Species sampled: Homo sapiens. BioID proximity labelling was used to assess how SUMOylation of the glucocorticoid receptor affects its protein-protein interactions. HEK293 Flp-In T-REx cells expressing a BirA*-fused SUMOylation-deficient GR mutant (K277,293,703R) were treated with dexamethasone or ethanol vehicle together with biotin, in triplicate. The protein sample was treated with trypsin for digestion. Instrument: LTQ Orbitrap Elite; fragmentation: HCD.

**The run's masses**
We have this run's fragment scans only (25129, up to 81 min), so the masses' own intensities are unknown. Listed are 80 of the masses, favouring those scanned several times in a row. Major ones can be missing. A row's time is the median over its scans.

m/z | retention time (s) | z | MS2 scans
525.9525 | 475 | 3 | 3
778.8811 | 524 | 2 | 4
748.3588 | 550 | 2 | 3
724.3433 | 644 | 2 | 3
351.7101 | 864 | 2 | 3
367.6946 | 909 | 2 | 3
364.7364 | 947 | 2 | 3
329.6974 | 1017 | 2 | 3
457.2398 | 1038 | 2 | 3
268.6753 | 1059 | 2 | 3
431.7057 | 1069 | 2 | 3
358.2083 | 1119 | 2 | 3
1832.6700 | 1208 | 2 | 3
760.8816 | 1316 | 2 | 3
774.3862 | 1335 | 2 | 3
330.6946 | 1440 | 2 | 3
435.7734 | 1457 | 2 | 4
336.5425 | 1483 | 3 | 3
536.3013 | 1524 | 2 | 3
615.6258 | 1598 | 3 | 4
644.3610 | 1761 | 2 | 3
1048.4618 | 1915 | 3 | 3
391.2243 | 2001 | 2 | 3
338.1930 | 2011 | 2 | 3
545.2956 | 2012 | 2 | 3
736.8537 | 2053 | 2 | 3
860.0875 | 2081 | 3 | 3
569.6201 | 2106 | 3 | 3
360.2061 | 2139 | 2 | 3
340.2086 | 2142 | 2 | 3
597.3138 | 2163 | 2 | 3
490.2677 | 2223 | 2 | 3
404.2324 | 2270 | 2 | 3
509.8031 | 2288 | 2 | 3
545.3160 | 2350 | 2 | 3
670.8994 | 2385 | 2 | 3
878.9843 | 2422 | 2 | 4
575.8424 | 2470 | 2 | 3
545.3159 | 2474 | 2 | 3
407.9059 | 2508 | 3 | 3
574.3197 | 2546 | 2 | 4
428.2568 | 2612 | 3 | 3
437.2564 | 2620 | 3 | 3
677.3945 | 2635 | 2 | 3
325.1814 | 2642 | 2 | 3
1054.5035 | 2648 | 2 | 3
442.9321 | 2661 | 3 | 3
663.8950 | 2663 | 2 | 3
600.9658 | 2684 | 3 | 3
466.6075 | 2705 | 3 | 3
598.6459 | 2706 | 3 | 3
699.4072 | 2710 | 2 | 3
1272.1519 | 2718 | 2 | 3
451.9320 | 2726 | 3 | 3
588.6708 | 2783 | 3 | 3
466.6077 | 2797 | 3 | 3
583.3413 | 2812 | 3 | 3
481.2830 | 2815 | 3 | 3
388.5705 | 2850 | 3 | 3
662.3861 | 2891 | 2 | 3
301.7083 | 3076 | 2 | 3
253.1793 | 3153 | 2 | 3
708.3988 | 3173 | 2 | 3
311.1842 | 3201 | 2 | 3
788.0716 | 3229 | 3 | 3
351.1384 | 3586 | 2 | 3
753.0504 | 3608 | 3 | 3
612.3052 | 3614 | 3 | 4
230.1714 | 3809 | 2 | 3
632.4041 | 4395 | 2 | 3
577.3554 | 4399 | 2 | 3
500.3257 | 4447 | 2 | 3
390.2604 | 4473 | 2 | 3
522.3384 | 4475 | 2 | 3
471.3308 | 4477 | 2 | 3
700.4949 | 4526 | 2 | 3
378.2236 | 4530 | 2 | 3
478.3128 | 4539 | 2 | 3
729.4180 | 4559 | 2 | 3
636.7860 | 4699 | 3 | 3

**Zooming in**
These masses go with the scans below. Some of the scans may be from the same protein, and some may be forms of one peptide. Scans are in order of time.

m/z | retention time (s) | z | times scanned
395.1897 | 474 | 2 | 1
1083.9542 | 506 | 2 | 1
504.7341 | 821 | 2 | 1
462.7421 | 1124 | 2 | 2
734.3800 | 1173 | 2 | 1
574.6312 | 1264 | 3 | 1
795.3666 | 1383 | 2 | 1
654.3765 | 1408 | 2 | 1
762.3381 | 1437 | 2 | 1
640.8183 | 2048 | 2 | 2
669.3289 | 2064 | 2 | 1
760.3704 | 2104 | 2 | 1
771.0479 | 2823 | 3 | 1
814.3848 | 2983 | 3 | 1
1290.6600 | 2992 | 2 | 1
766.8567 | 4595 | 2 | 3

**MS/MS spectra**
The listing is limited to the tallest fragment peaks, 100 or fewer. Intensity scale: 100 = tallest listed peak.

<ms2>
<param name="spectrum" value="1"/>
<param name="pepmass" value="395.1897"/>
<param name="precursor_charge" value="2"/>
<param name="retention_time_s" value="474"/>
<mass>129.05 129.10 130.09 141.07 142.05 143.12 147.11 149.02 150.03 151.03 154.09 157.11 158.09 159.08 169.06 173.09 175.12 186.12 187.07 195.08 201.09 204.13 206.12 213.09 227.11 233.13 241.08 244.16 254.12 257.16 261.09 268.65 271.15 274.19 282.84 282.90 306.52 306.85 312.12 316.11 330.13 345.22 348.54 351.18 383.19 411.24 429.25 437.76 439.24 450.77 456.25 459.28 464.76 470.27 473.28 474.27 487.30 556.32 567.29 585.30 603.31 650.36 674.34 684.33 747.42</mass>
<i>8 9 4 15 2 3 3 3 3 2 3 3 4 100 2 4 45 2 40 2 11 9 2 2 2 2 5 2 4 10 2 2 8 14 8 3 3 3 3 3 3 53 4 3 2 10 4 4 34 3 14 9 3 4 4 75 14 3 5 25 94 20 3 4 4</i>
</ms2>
Fragment matches: 175.12 -> y1, 274.19 -> y2, 345.22 -> y3, 474.27 -> y4, 603.31 -> y5, 674.34 -> y6, 187.07 -> b2, 316.11 -> b3, 157.11 -> y1-H2O, 158.09 -> y1-NH3, 257.16 -> y2-NH3, 456.25 -> y4-H2O, 585.30 -> y5-H2O, 169.06 -> b2-H2O, 159.08 -> a2, 173.09 -> internal AE-CO, 201.09 -> internal AE, 312.12 -> internal AEE-H2O, 330.13 -> internal AEE
Peptide candidates:
1. DAEEAVR | 99%

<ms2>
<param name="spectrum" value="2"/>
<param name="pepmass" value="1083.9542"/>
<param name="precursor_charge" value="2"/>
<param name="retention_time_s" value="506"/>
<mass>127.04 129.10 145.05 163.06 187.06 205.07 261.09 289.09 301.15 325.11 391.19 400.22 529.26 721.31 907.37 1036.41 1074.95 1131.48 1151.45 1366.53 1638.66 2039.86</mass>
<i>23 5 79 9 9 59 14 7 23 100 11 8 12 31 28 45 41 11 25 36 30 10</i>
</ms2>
Fragment matches: 391.19 -> y3, 721.31 -> y7, 907.37 -> y9, 1036.41 -> y10, 1151.45 -> y11, 1366.53 -> y13, 1638.66 -> y16, 301.15 -> b3, 400.22 -> b4, 529.26 -> b5, 1131.48 -> b11, 1074.95 -> precursor-H2O 2+
Peptide candidates:
1. KGDVEGSQSQDEGEGSGESER | 90%

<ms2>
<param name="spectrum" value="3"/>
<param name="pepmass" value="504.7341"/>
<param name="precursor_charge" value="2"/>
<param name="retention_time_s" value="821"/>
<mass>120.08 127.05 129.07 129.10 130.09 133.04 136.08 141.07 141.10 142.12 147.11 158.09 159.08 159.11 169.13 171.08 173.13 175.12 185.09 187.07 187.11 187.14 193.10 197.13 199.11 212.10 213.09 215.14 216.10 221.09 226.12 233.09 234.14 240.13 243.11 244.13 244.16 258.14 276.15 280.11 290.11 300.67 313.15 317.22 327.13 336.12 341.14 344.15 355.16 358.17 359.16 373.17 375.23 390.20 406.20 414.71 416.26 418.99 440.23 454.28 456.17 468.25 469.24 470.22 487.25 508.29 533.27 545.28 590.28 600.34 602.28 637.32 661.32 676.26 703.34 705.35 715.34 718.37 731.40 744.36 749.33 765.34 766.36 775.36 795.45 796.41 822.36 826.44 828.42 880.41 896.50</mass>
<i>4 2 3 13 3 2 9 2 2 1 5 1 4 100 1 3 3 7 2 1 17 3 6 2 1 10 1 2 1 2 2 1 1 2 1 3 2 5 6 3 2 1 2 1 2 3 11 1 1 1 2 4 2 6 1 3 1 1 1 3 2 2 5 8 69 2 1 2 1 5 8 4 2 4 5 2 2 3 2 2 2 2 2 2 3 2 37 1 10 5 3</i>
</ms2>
Fragment matches: 147.11 -> y1, 276.15 -> y2, 390.20 -> y3, 487.25 -> y4, 602.28 -> y5, 765.34 -> y6, 822.36 -> y7, 187.11 -> b2, 244.13 -> b3, 129.10 -> y1-H2O, 130.09 -> y1-NH3, 258.14 -> y2-H2O, 373.17 -> y3-NH3, 469.24 -> y4-H2O, 470.22 -> y4-NH3, 226.12 -> b3-H2O, 159.11 -> a2, 185.09 -> internal DP-CO, 193.10 -> internal GY-CO, 212.10 -> internal PN, 213.09 -> internal DP, 221.09 -> internal GY, 327.13 -> internal DPN, 336.12 -> internal GYD, 341.14 -> internal PNE, 456.17 -> internal DPNE, 136.08 -> imm(Y)
Peptide candidates:
1. SVGYDPNEK | 99%

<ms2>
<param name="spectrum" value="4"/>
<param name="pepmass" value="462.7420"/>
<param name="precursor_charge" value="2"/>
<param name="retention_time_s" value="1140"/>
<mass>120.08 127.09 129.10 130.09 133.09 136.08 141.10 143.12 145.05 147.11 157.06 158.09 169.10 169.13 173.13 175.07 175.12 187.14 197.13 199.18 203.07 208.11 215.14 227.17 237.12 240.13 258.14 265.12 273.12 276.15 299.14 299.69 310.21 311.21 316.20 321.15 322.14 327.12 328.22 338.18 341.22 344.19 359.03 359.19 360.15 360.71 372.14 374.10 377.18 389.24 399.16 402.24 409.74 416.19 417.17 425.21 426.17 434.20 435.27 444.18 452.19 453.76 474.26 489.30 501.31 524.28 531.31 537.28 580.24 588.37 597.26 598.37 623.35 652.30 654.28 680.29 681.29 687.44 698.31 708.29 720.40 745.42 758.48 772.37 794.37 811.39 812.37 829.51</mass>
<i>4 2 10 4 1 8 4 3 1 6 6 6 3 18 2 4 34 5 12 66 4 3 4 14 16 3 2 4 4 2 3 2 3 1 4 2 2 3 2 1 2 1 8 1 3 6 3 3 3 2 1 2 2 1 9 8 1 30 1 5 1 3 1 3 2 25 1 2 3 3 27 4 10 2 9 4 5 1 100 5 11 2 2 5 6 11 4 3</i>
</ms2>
Fragment matches: 175.12 -> y1, 377.18 -> y3, 434.20 -> y4, 597.26 -> y5, 698.31 -> y6, 811.39 -> y7, 227.17 -> b2, 328.22 -> b3, 158.09 -> y1-NH3, 273.12 -> y2-NH3, 360.15 -> y3-NH3, 416.19 -> y4-H2O, 417.17 -> y4-NH3, 580.24 -> y5-NH3, 680.29 -> y6-H2O, 681.29 -> y6-NH3, 794.37 -> y7-NH3, 310.21 -> b3-H2O, 199.18 -> a2, 175.07 -> internal SD-CO, 187.14 -> internal IT-CO, 197.13 -> internal IT-H2O, 203.07 -> internal SD, 215.14 -> internal IT, 237.12 -> internal TY-CO, 265.12 -> internal TY, 322.14 -> internal TYG, 136.08 -> imm(Y)
Peptide candidates:
1. LITYGSDR | 99%

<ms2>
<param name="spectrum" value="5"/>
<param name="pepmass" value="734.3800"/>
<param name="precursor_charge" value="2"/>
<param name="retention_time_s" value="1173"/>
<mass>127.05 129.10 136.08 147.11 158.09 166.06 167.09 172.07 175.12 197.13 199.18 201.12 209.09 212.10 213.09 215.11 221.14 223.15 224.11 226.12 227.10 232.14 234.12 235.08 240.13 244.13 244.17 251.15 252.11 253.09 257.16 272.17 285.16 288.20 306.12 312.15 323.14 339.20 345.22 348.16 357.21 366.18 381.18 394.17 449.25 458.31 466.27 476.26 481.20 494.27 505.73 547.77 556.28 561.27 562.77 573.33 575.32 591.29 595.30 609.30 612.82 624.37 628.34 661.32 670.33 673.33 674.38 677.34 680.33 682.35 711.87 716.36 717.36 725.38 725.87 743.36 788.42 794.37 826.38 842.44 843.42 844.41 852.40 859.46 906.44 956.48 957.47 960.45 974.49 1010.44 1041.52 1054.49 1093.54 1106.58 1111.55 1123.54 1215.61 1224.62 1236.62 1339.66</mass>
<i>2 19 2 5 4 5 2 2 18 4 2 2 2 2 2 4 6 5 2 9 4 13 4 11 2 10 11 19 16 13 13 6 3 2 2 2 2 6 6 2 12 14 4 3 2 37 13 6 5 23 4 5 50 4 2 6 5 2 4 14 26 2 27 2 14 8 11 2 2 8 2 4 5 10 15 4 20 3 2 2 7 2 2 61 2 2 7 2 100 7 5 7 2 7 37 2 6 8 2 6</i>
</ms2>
Fragment matches: 175.12 -> y1, 232.14 -> y2, 345.22 -> y3, 458.31 -> y4, 573.33 -> y5, 674.38 -> y6, 788.42 -> y7, 859.46 -> y8, 974.49 -> y9, 1111.55 -> y10, 556.28 -> y10 2+, 1224.62 -> y11, 612.82 -> y11 2+, 1339.66 -> y12, 670.33 -> y12 2+, 244.13 -> b2, 357.21 -> b3, 494.27 -> b4, 609.30 -> b5, 680.33 -> b6, 1010.44 -> b9, 505.73 -> b9 2+, 1123.54 -> b10, 1236.62 -> b11, 158.09 -> y1-NH3, 215.11 -> y2-NH3, 842.44 -> y8-NH3, 956.48 -> y9-H2O, 957.47 -> y9-NH3, 1093.54 -> y10-H2O, 547.77 -> y10-NH3 2+, 661.32 -> y12-H2O 2+, 226.12 -> b2-H2O, 227.10 -> b2-NH3, 339.20 -> b3-H2O, 476.26 -> b4-H2O, 466.27 -> a4, 725.38 -> precursor-H2O 2+, 725.87 -> precursor-NH3 2+, 223.15 -> internal LH-CO, 251.15 -> internal LH, 253.09 -> internal HD, 366.18 -> internal DLH, 481.20 -> internal DLHD
Peptide candidates:
1. KDLHDANTDLIGR | 99%

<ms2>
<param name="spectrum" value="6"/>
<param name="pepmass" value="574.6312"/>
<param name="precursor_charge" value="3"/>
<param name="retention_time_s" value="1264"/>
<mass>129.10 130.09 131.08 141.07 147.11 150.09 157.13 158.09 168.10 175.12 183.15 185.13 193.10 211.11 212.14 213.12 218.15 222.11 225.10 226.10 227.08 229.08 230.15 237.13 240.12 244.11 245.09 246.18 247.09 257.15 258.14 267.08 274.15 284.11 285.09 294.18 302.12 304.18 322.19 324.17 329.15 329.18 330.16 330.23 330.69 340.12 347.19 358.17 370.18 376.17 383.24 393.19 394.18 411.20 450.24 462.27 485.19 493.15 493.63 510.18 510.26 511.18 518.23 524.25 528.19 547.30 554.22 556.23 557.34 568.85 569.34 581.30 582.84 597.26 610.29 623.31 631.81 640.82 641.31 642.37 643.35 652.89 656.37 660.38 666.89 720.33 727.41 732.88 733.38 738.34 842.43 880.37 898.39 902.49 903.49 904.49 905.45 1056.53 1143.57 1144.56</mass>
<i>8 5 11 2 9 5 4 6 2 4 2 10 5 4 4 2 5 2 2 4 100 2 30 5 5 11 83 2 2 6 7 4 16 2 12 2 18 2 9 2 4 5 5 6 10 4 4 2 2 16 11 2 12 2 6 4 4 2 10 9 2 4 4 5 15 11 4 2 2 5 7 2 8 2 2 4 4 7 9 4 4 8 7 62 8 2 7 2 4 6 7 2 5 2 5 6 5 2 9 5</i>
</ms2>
Fragment matches: 147.11 -> y1, 246.18 -> y2, 383.24 -> y3, 569.34 -> y5, 656.37 -> y6, 727.41 -> y7, 842.43 -> y8, 1056.53 -> y10, 1143.57 -> y11, 640.82 -> y12 2+, 732.88 -> y14 2+, 258.14 -> b2, 329.18 -> b3, 129.10 -> y1-H2O, 130.09 -> y1-NH3, 631.81 -> y12-H2O 2+, 131.08 -> a1, 230.15 -> a2
Peptide candidates:
1. (+57.02)-TVAIHSDVDASSVHVK | 70%
2. none of these | 30%

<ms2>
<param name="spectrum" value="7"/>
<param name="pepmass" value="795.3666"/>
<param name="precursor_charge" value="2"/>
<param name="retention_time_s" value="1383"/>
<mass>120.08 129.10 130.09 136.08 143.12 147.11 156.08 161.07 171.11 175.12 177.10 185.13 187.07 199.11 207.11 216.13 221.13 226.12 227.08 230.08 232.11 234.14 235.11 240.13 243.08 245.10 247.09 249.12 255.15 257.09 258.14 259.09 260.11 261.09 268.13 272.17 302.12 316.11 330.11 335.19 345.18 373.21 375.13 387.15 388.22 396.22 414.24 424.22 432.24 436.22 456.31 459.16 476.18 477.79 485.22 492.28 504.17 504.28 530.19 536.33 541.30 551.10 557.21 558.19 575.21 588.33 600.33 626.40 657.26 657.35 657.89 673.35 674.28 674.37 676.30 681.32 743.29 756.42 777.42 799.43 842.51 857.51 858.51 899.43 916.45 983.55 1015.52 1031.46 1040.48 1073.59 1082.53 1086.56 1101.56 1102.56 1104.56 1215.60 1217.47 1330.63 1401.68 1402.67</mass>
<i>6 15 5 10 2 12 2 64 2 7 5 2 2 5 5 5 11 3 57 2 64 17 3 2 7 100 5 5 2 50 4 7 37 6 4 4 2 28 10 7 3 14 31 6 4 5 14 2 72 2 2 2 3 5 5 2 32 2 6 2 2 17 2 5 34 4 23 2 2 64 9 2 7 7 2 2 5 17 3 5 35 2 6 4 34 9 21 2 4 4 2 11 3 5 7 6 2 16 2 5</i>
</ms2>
Fragment matches: 147.11 -> y1, 234.14 -> y2, 335.19 -> y3, 432.24 -> y4, 600.33 -> y6, 657.35 -> y7, 756.42 -> y8, 916.45 -> y9, 1015.52 -> y10, 1086.56 -> y11, 1215.60 -> y12, 1330.63 -> y13, 260.11 -> b2, 375.13 -> b3, 504.17 -> b4, 575.21 -> b5, 674.28 -> b6, 129.10 -> y1-H2O, 130.09 -> y1-NH3, 216.13 -> y2-H2O, 414.24 -> y4-H2O, 899.43 -> y9-NH3, 557.21 -> b5-H2O, 161.07 -> a1, 232.11 -> a2, 476.18 -> a4, 143.12 -> internal AV-CO, 171.11 -> internal AV, 187.07 -> internal AD, 199.11 -> internal PT, 226.12 -> internal GPA, 316.11 -> internal ADE, 387.15 -> internal ADEA
Peptide candidates:
1. (+57.02)-MADEAVC(+57.02)VGPAPTSK | 55%
2. M(+57.02)ADEAVC(+57.02)VGPAPTSK | 10%
3. none of these | 35%
The doubt is over which residue is modified.

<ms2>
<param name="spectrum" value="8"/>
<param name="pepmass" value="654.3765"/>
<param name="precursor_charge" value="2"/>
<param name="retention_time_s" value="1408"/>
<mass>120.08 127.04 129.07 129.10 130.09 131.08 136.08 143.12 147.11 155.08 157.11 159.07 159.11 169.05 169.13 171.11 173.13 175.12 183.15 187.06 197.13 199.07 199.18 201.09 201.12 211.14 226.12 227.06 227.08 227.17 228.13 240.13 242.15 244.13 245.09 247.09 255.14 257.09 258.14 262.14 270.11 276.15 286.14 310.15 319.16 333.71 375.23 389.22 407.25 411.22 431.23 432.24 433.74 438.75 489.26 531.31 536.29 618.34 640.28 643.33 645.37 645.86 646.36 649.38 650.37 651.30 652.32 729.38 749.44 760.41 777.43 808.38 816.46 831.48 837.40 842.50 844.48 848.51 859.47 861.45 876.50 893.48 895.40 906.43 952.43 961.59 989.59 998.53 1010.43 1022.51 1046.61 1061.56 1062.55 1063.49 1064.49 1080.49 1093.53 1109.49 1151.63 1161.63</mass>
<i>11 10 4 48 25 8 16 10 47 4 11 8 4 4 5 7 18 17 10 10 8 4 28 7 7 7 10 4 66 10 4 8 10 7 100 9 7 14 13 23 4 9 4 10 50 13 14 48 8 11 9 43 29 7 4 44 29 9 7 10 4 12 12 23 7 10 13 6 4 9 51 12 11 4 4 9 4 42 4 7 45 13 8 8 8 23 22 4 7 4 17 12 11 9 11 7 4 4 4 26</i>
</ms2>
Fragment matches: 147.11 -> y1, 262.14 -> y2, 319.16 -> y3, 432.24 -> y4, 531.31 -> y5, 1151.63 -> y10, 407.25 -> b3, 536.29 -> b4, 649.38 -> b5, 777.43 -> b6, 389.22 -> b6 2+, 876.50 -> b7, 438.75 -> b7 2+, 989.59 -> b8, 1046.61 -> b9, 1161.63 -> b10, 129.10 -> y1-H2O, 130.09 -> y1-NH3, 244.13 -> y2-H2O, 276.15 -> b2-H2O, 760.41 -> b6-NH3, 859.47 -> b7-NH3, 749.44 -> a6, 848.51 -> a7, 961.59 -> a8, 645.37 -> precursor-H2O 2+, 645.86 -> precursor-NH3 2+, 286.14 -> internal LGD, 646.36 -> precursor-NH3 2+ isotope
Peptide candidates:
1. RHIEIQVLGDK | 99%

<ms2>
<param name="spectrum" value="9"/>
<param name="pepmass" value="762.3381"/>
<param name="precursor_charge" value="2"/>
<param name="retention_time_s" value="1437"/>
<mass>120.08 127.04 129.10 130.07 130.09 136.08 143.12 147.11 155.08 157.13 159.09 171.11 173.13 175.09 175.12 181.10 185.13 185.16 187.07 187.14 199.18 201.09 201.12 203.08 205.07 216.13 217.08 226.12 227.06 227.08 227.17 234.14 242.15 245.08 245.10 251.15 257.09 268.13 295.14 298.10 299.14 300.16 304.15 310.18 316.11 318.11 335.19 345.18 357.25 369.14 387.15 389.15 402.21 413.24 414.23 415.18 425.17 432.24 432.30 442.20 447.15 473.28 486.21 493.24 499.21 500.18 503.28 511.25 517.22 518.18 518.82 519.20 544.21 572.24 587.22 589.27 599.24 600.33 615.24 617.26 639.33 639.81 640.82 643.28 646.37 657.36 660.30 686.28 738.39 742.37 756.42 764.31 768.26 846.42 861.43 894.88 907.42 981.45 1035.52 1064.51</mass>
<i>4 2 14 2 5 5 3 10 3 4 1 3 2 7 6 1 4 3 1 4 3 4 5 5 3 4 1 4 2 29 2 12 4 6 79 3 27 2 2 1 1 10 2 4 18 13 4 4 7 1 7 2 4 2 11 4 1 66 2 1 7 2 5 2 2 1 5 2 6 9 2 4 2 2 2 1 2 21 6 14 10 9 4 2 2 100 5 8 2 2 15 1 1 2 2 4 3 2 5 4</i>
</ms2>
Fragment matches: 147.11 -> y1, 234.14 -> y2, 335.19 -> y3, 432.24 -> y4, 503.28 -> y5, 600.33 -> y6, 657.36 -> y7, 756.42 -> y8, 907.42 -> y9, 203.08 -> b2, 318.11 -> b3, 447.15 -> b4, 617.26 -> b6, 768.26 -> b7, 129.10 -> y1-H2O, 130.09 -> y1-NH3, 216.13 -> y2-H2O, 414.23 -> y4-H2O, 500.18 -> b5-H2O, 599.24 -> b6-H2O, 175.09 -> a2, 143.12 -> internal AV-CO, 155.08 -> internal GP, 171.11 -> internal AV, 187.07 -> internal AD, 201.09 -> internal EA, 217.08 -> internal DE-CO, 226.12 -> internal GPA, 245.08 -> internal DE, 298.10 -> internal ADE-H2O, 300.16 -> internal EAV, 316.11 -> internal ADE, 387.15 -> internal ADEA, 415.18 -> internal DEAV
Peptide candidates:
1. MADEAVC(+47.98)VGPAPTSK | 90%

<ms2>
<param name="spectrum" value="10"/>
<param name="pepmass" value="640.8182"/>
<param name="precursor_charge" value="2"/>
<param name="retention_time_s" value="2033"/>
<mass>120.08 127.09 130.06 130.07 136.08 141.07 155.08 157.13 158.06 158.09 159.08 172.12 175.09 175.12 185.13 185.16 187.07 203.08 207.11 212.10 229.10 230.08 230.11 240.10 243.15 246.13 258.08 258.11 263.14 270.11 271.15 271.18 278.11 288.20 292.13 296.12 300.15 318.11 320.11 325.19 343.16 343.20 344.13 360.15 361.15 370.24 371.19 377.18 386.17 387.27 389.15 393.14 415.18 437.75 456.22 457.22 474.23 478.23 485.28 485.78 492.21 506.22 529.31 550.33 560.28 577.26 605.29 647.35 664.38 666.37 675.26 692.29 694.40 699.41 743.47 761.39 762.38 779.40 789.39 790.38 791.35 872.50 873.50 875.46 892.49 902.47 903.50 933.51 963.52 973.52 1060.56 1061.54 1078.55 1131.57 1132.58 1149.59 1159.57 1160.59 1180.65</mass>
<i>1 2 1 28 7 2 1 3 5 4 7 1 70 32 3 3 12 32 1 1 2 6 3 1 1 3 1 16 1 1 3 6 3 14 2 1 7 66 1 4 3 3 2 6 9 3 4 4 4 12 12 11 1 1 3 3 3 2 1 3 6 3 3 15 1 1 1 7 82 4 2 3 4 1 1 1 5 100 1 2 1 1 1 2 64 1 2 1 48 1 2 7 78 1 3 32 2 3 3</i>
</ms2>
Fragment matches: 175.12 -> y1, 288.20 -> y2, 387.27 -> y3, 550.33 -> y4, 664.38 -> y5, 779.40 -> y6, 892.49 -> y7, 963.52 -> y8, 1078.55 -> y9, 1149.59 -> y10, 203.08 -> b2, 318.11 -> b3, 389.15 -> b4, 158.09 -> y1-NH3, 271.18 -> y2-NH3, 370.24 -> y3-NH3, 647.35 -> y5-NH3, 761.39 -> y6-H2O, 762.38 -> y6-NH3, 875.46 -> y7-NH3, 1131.57 -> y10-H2O, 175.09 -> a2, 361.15 -> a4, 157.13 -> internal AL-CO, 159.08 -> internal AD-CO, 185.13 -> internal AL, 187.07 -> internal AD, 230.08 -> internal DN, 258.11 -> internal ADA, 263.14 -> internal YV, 278.11 -> internal NY, 300.15 -> internal DAL, 343.16 -> internal LDN, 371.19 -> internal ADAL, 377.18 -> internal NYV, 393.14 -> internal DNY, 415.18 -> internal DALD, 506.22 -> internal LDNY, 136.08 -> imm(Y)
Peptide candidates:
1. MADALDNYVIR | 99%

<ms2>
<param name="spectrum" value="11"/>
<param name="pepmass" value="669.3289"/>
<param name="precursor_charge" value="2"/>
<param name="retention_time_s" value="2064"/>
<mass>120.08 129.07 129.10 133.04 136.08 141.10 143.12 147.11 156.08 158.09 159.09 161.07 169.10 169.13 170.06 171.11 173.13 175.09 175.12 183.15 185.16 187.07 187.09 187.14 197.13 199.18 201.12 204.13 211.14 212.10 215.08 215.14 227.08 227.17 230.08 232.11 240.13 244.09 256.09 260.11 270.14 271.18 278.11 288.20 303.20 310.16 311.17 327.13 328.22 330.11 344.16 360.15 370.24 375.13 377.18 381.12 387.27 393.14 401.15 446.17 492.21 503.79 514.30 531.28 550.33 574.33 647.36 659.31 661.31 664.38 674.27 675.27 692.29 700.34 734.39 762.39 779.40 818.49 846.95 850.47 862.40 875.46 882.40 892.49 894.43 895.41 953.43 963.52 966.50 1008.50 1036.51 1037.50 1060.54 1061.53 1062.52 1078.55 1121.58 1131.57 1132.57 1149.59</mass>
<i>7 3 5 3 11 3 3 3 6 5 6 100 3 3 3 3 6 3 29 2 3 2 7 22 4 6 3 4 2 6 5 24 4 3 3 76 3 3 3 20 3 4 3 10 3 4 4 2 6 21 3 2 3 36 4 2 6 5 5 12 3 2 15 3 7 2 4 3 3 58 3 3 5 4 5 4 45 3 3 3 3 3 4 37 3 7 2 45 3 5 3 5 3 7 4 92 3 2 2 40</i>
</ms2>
Compared with scan 10, this peptide measures about 57.02 Da heavier. The peaks in common include scan 10's y3, y4, y5, y6, y7, y8, y9 and y10. Shifted by that mass: scan 10's b2 to 260.11, b3 to 375.13, b4 to 446.17.
Fragment matches: 175.12 -> y1, 288.20 -> y2, 387.27 -> y3, 550.33 -> y4, 664.38 -> y5, 779.40 -> y6, 892.49 -> y7, 963.52 -> y8, 1078.55 -> y9, 1149.59 -> y10, 260.11 -> b2, 375.13 -> b3, 446.17 -> b4, 674.27 -> b6, 158.09 -> y1-NH3, 271.18 -> y2-NH3, 370.24 -> y3-NH3, 875.46 -> y7-NH3, 1060.54 -> y9-H2O, 1061.53 -> y9-NH3, 1131.57 -> y10-H2O, 161.07 -> a1, 232.11 -> a2, 187.07 -> internal AD, 230.08 -> internal DN, 278.11 -> internal NY, 377.18 -> internal NYV, 393.14 -> internal DNY, 492.21 -> internal DNYV, 136.08 -> imm(Y), 1132.57 -> y10-H2O isotope
Peptide candidates:
1. (+57.02)-MADALDNYVIR | 85%
2. M(+57.02)ADALDNYVIR | 5%
The doubt is over which residue is modified.

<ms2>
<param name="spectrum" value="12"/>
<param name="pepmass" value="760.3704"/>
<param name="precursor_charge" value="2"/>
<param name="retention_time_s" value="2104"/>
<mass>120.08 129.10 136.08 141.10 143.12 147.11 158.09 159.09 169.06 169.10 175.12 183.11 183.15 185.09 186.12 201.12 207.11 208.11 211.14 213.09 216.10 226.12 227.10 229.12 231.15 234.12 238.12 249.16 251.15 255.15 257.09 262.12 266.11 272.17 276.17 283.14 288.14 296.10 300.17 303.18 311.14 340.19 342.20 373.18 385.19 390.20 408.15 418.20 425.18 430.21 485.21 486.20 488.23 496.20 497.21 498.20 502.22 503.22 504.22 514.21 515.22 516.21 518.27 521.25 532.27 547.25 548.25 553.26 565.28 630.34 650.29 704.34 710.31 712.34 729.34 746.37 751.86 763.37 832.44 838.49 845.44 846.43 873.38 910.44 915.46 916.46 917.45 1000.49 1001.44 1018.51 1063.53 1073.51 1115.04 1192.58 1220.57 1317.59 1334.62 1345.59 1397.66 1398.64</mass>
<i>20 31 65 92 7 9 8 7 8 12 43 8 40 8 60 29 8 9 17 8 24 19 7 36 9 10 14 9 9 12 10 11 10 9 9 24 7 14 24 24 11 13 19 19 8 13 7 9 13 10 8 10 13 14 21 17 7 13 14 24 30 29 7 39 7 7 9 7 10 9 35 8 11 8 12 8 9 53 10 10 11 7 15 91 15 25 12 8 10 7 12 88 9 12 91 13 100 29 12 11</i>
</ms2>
Fragment matches: 175.12 -> y1, 276.17 -> y2, 390.20 -> y3, 521.25 -> y4, 650.29 -> y5, 763.37 -> y6, 910.44 -> y7, 1073.51 -> y8, 1220.57 -> y9, 1334.62 -> y10, 186.12 -> b1, 300.17 -> b2, 158.09 -> y1-NH3, 373.18 -> y3-NH3, 504.22 -> y4-NH3, 1317.59 -> y10-NH3, 283.14 -> b2-NH3, 430.21 -> b3-NH3, 272.17 -> a2, 751.86 -> precursor-NH3 2+, 216.10 -> internal NT, 234.12 -> internal NF-CO, 262.12 -> internal NF, 311.14 -> internal FY, 425.18 -> internal NFY, 553.26 -> internal YFLE, 120.08 -> imm(F), 136.08 -> imm(Y)
Peptide candidates:
1. (+57.02)-KNFYFLEMNTR | 90%

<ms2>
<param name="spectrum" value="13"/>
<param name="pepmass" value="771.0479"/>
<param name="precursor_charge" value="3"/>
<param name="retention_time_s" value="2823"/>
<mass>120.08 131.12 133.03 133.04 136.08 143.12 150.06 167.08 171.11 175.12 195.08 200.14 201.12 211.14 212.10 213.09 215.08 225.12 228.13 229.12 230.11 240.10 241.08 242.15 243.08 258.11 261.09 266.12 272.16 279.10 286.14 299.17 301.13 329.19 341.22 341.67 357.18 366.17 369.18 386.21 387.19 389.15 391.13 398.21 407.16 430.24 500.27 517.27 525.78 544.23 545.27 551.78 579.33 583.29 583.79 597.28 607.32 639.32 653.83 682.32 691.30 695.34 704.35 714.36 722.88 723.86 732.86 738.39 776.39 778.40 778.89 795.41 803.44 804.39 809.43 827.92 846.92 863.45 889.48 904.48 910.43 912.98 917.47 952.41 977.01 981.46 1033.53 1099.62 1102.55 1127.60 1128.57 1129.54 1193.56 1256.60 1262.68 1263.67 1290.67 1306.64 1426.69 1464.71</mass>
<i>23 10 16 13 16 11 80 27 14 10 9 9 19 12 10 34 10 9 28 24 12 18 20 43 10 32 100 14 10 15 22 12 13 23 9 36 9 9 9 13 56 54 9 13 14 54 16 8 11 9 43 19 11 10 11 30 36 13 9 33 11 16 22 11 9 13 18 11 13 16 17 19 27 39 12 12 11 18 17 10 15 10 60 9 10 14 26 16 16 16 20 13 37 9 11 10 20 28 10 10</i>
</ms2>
Fragment matches: 150.06 -> y1, 279.10 -> y2, 407.16 -> y3, 242.15 -> b2, 341.22 -> b3, 607.32 -> b5, 803.44 -> b7, 904.48 -> b8, 1033.53 -> b9, 517.27 -> b9 2+, 1193.56 -> b10, 597.28 -> b10 2+, 1306.64 -> b11, 653.83 -> b11 2+, 704.35 -> b12 2+, 1464.71 -> b13, 732.86 -> b13 2+, 846.92 -> b15 2+, 261.09 -> y2-H2O, 389.15 -> y3-H2O, 225.12 -> b2-NH3, 695.34 -> b12-H2O 2+, 272.16 -> internal ITG, 286.14 -> internal GLD, 357.18 -> internal QVE, 366.17 -> internal VEH, 387.19 -> internal TGLD, 133.04 -> imm(C(cam))
Peptide candidates:
1. LQVEHPVTEC(+57.02)ITGLDLVQEM | 99%

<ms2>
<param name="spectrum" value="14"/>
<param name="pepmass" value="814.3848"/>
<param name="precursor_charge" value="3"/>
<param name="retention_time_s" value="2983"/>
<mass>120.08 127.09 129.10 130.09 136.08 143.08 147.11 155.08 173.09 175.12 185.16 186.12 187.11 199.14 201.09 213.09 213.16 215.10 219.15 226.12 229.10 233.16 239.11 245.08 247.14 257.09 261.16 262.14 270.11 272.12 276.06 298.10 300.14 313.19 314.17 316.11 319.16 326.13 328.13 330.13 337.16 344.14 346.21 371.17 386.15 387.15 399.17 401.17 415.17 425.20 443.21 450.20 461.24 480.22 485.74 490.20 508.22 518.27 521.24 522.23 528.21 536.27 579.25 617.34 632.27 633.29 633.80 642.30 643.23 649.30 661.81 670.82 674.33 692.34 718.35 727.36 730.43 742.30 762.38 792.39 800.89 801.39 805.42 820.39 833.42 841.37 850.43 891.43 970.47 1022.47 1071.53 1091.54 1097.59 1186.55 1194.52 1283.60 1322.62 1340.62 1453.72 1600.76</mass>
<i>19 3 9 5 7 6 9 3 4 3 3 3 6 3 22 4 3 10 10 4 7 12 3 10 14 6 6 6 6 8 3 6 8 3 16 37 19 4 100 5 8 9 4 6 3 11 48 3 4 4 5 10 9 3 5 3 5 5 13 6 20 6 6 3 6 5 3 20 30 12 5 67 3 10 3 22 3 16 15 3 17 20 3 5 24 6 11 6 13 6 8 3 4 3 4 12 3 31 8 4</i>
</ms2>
Fragment matches: 147.11 -> y1, 262.14 -> y2, 319.16 -> y3, 450.20 -> y4, 521.24 -> y5, 649.30 -> y6, 762.38 -> y7, 833.42 -> y8, 970.47 -> y9, 485.74 -> y9 2+, 1071.53 -> y10, 536.27 -> y10 2+, 1186.55 -> y11, 1283.60 -> y12, 642.30 -> y12 2+, 1340.62 -> y13, 670.82 -> y13 2+, 1453.72 -> y14, 727.36 -> y14 2+, 800.89 -> y15 2+, 850.43 -> y16 2+, 257.09 -> b2, 328.13 -> b3, 399.17 -> b4, 528.21 -> b5, 643.23 -> b6, 742.30 -> b7, 841.37 -> b8, 129.10 -> y1-H2O, 130.09 -> y1-NH3, 632.27 -> y6-NH3, 1322.62 -> y13-H2O, 661.81 -> y13-H2O 2+, 718.35 -> y14-H2O 2+, 229.10 -> a2, 300.14 -> a3, 371.17 -> a4, 127.09 -> internal GP-CO, 143.08 -> internal AA, 155.08 -> internal GP, 173.09 -> internal AE-CO, 187.11 -> internal DV-CO, 199.14 -> internal VV, 201.09 -> internal AE, 213.09 -> internal PD, 215.10 -> internal DV, 219.15 -> internal VF-CO, 233.16 -> internal FI-CO, 239.11 -> internal TH, 245.08 -> internal ED, 247.14 -> internal VF, 261.16 -> internal FI, 270.11 -> internal GPD, 272.12 -> internal AAE, 298.10 -> internal AED-H2O, 313.19 -> internal AIQ, 314.17 -> internal DVV, 316.11 -> internal AED, 326.13 -> internal EDV-H2O, 344.14 -> internal EDV, 346.21 -> internal VVF, 387.15 -> internal AAED, 443.21 -> internal EDVV, 461.24 -> internal DVVF, 522.23 -> internal PDTHA, 120.08 -> imm(F), 801.39 -> y15 2+ isotope
Peptide candidates:
1. C(+39.99)LAAEDVVFIGPDTHAIQAMGDK | 75%
2. none of these | 25%

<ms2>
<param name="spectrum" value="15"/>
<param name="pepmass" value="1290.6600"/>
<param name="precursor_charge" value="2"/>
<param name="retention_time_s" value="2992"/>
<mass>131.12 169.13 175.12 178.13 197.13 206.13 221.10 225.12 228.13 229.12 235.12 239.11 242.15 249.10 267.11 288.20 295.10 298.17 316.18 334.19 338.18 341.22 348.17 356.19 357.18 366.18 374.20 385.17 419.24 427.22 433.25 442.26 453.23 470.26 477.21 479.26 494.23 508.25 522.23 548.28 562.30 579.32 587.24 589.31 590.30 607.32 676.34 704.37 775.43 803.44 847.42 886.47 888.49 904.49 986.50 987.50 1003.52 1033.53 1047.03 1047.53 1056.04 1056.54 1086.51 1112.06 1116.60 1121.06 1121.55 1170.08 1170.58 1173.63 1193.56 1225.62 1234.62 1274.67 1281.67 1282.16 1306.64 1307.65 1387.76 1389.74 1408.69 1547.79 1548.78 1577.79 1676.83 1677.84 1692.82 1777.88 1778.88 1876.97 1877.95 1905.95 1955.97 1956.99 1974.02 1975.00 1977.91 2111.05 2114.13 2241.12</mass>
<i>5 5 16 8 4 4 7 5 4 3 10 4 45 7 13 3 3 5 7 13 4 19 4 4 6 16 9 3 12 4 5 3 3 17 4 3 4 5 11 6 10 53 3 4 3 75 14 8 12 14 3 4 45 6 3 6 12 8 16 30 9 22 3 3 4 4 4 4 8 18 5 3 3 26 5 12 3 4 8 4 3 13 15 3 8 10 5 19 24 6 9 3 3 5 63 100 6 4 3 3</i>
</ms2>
Against scan 13, the neutral mass is about 269.18 Da heavier. Shared peaks include scan 13's b2, b3, b5, b7, b8, b9, b10 and b11. Shifted by that mass: scan 13's y1 to 419.24 (y3 here), y2 to 548.28 (y4 here), y3 to 676.34 (y5 here).
Fragment matches: 175.12 -> y1, 288.20 -> y2, 419.24 -> y3, 548.28 -> y4, 676.34 -> y5, 888.49 -> y7, 1003.52 -> y8, 1116.60 -> y9, 1173.63 -> y10, 1274.67 -> y11, 1387.76 -> y12, 1547.79 -> y13, 1676.83 -> y14, 1777.88 -> y15, 987.50 -> y17 2+, 2111.05 -> y18, 1056.04 -> y18 2+, 1170.08 -> y20 2+, 242.15 -> b2, 341.22 -> b3, 470.26 -> b4, 607.32 -> b5, 704.37 -> b6, 803.44 -> b7, 904.49 -> b8, 1033.53 -> b9, 1193.56 -> b10, 1306.64 -> b11, 1577.79 -> b14, 1692.82 -> b15, 986.50 -> y8-NH3, 1955.97 -> y17-H2O, 1047.03 -> y18-H2O 2+, 1047.53 -> y18-NH3 2+, 225.12 -> b2-NH3, 453.23 -> b4-NH3, 589.31 -> b5-H2O, 590.30 -> b5-NH3, 886.47 -> b8-H2O, 442.26 -> a4, 579.32 -> a5, 169.13 -> internal PV-CO, 197.13 -> internal PV, 228.13 -> internal QV, 229.12 -> internal VE, 235.12 -> internal HP, 239.11 -> internal EH-CO, 249.10 -> internal EH-H2O, 267.11 -> internal EH, 298.17 -> internal PVT, 334.19 -> internal HPV, 348.17 -> internal VEH-H2O, 357.18 -> internal QVE, 366.18 -> internal VEH, 427.22 -> internal PVTE, 494.23 -> internal QVEH, 587.24 -> internal PVTEC(+57.02), 1056.54 -> y18 2+ isotope, 1170.58 -> y20 2+ isotope, 1307.65 -> b11 isotope, 1548.78 -> y13 isotope, 1677.84 -> y14 isotope, 1778.88 -> y15 isotope
Peptide candidates:
1. LQVEHPVTEC(+57.02)ITGLDLVQEMIR | 99%

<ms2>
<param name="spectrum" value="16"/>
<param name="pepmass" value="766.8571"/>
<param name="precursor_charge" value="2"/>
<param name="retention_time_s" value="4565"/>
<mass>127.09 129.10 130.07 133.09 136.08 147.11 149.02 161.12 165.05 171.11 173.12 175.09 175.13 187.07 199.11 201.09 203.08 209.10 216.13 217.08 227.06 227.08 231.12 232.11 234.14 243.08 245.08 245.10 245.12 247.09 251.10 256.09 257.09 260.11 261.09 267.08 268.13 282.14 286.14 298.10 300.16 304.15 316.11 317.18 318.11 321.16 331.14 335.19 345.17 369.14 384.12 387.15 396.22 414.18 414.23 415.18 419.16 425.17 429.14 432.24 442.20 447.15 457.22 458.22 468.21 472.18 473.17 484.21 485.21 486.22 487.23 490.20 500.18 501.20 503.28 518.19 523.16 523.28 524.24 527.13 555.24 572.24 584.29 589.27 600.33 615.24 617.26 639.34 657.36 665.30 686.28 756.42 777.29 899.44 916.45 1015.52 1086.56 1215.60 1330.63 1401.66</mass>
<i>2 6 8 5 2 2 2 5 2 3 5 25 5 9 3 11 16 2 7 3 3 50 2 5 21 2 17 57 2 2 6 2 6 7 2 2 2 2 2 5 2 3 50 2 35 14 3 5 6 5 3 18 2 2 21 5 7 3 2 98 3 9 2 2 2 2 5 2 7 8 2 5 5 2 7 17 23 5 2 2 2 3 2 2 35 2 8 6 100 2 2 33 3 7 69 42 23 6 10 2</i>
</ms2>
Relative to scan 9, this peptide measures about 9.04 Da heavier. Shared peaks include that scan's y1, y2, y3, y4, y5, y6, y7 and y8. Moved by the same mass: scan 9's b7 to 777.29, y9 to 916.45.
Fragment matches: 147.11 -> y1, 234.14 -> y2, 335.19 -> y3, 432.24 -> y4, 503.28 -> y5, 600.33 -> y6, 657.36 -> y7, 756.42 -> y8, 916.45 -> y9, 1015.52 -> y10, 1086.56 -> y11, 1215.60 -> y12, 1330.63 -> y13, 1401.66 -> y14, 203.08 -> b2, 318.11 -> b3, 447.15 -> b4, 518.19 -> b5, 617.26 -> b6, 777.29 -> b7, 129.10 -> y1-H2O, 216.13 -> y2-H2O, 317.18 -> y3-H2O, 414.23 -> y4-H2O, 639.34 -> y7-H2O, 429.14 -> b4-H2O, 500.18 -> b5-H2O, 175.09 -> a2, 419.16 -> a4, 490.20 -> a5, 589.27 -> a6, 171.11 -> internal AV, 187.07 -> internal AD, 199.11 -> internal PT, 201.09 -> internal EA, 217.08 -> internal DE-CO, 232.11 -> internal VC(+57.02)-CO, 245.08 -> internal DE, 260.11 -> internal VC(+57.02), 282.14 -> internal EAV-H2O, 298.10 -> internal ADE-H2O, 300.16 -> internal EAV, 316.11 -> internal ADE, 331.14 -> internal AVC(+57.02), 387.15 -> internal ADEA, 415.18 -> internal DEAV
Peptide candidates:
1. MADEAVC(+57.02)VGPAPTSK | 99%

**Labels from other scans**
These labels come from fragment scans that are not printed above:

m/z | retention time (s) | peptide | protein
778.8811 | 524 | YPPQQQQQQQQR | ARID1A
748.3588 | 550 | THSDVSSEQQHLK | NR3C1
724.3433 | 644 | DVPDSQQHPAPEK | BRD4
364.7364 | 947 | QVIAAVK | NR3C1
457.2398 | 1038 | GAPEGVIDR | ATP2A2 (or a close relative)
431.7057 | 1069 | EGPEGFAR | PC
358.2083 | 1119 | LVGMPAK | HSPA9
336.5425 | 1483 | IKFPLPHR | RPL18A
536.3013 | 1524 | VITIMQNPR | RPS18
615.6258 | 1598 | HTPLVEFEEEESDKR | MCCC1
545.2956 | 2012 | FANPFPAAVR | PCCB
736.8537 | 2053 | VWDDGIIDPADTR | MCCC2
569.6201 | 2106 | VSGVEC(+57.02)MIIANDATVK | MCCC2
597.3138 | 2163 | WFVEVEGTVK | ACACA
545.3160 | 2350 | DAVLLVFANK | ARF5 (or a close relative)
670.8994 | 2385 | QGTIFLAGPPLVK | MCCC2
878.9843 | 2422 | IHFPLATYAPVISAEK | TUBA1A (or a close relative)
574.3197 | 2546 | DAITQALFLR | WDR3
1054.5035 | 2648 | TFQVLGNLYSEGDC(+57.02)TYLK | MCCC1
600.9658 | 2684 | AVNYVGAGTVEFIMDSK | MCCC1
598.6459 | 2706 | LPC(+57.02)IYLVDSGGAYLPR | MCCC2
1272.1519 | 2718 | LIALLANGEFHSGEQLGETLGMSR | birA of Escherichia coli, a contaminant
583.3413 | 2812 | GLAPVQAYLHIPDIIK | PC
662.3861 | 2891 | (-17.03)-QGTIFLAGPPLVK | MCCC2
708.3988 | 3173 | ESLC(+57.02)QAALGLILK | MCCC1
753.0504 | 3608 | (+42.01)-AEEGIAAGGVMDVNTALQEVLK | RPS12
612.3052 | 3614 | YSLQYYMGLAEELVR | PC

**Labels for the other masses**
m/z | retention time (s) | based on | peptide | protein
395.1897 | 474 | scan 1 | DAEEAVR | PCCA
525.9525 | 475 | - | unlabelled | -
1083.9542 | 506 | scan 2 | KGDVEGSQSQDEGEGSGESER | SMC3
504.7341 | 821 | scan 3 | SVGYDPNEK | PCCA
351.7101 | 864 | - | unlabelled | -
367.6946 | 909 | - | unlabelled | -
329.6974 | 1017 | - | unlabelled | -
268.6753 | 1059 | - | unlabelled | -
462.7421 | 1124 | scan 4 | LITYGSDR | PCCA
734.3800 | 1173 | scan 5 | KDLHDANTDLIGR | SLC16A1
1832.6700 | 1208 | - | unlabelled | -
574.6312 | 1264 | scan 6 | (+57.02)-TVAIHSDVDASSVHVK (uncertain) | PCCA, if the peptide is right
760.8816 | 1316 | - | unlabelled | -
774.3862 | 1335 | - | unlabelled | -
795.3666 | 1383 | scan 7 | (+57.02)-MADEAVC(+57.02)VGPAPTSK (uncertain) | PCCA, if the peptide is right
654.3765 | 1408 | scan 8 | RHIEIQVLGDK | PCCA
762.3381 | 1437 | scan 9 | MADEAVC(+47.98)VGPAPTSK | PCCA
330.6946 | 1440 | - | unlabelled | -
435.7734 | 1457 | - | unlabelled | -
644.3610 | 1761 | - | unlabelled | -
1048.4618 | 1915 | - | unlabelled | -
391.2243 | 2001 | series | probably an ethoxylated polymer, one of a series with steps of C2H4O | -
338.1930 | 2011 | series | probably an ethoxylated polymer, one of a series with steps of C2H4O | -
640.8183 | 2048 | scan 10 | MADALDNYVIR | PCCA
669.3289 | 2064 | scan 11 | (+57.02)-MADALDNYVIR (site uncertain) | PCCA
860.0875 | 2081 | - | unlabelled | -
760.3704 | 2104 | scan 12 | (+57.02)-KNFYFLEMNTR | PCCA
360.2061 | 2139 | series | probably an ethoxylated polymer, one of a series with steps of C2H4O | -
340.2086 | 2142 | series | probably an ethoxylated polymer, one of a series with steps of C2H4O | -
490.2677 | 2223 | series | probably an ethoxylated polymer, one of a series with steps of C2H4O | -
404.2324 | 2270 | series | probably an ethoxylated polymer, one of a series with steps of C2H4O | -
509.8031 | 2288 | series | probably an ethoxylated polymer, one of a series with steps of C2H4O | -
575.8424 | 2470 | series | probably an ethoxylated polymer, one of a series with steps of C2H4O | -
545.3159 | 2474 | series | probably an ethoxylated polymer, one of a series with steps of C2H4O | -
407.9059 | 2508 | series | probably an ethoxylated polymer, one of a series with steps of C2H4O | -
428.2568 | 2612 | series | probably an ethoxylated polymer, one of a series with steps of C2H4O | -
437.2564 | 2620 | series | probably an ethoxylated polymer, one of a series with steps of C2H4O | -
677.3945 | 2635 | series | probably an ethoxylated polymer, one of a series with steps of C2H4O | -
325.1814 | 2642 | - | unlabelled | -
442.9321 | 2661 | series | probably an ethoxylated polymer, one of a series with steps of C2H4O | -
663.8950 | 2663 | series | probably an ethoxylated polymer, one of a series with steps of C2H4O | -
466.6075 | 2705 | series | probably an ethoxylated polymer, one of a series with steps of C2H4O | -
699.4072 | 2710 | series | probably an ethoxylated polymer, one of a series with steps of C2H4O | -
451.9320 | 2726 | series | probably an ethoxylated polymer, one of a series with steps of C2H4O | -
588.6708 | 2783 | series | probably an ethoxylated polymer, one of a series with steps of C2H4O | -
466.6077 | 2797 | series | probably an ethoxylated polymer, one of a series with steps of C2H4O | -
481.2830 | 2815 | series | probably an ethoxylated polymer, one of a series with steps of C2H4O | -
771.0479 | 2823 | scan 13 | LQVEHPVTEC(+57.02)ITGLDLVQEM | PCCA
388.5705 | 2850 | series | probably an ethoxylated polymer, one of a series with steps of C2H4O | -
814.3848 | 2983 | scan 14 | C(+39.99)LAAEDVVFIGPDTHAIQAMGDK (uncertain) | PCCA, if the peptide is right
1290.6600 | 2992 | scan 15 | LQVEHPVTEC(+57.02)ITGLDLVQEMIR | PCCA
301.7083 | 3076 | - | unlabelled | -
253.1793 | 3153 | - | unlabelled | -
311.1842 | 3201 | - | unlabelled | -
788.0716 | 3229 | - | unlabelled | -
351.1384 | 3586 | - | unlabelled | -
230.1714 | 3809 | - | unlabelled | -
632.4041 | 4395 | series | probably an ethoxylated polymer, one of a series with steps of C2H4O | -
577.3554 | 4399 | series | probably an ethoxylated polymer, one of a series with steps of C2H4O | -
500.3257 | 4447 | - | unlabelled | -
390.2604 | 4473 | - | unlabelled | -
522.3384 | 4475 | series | probably an ethoxylated polymer, one of a series with steps of C2H4O | -
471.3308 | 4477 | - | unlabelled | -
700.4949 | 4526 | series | probably an ethoxylated polymer, one of a series with steps of C2H4O | -
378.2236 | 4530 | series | probably an ethoxylated polymer, one of a series with steps of C2H4O | -
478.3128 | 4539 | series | probably an ethoxylated polymer, one of a series with steps of C2H4O | -
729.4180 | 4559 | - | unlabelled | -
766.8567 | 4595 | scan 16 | MADEAVC(+57.02)VGPAPTSK | PCCA
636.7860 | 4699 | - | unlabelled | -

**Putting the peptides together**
- Scans 1, 3, 4, 8, 9, 10, 11, 12, 13, 15 and 16: 9 peptides of Propionyl-CoA carboxylase alpha chain, mitochondrial (PCCA, P05165). These scans cover residues 53-61, 105-119, 201-207, 268-278, 343-375, 452-459 and 466-476 of its 728 residues. Scans 6, 7 and 14 may belong here too.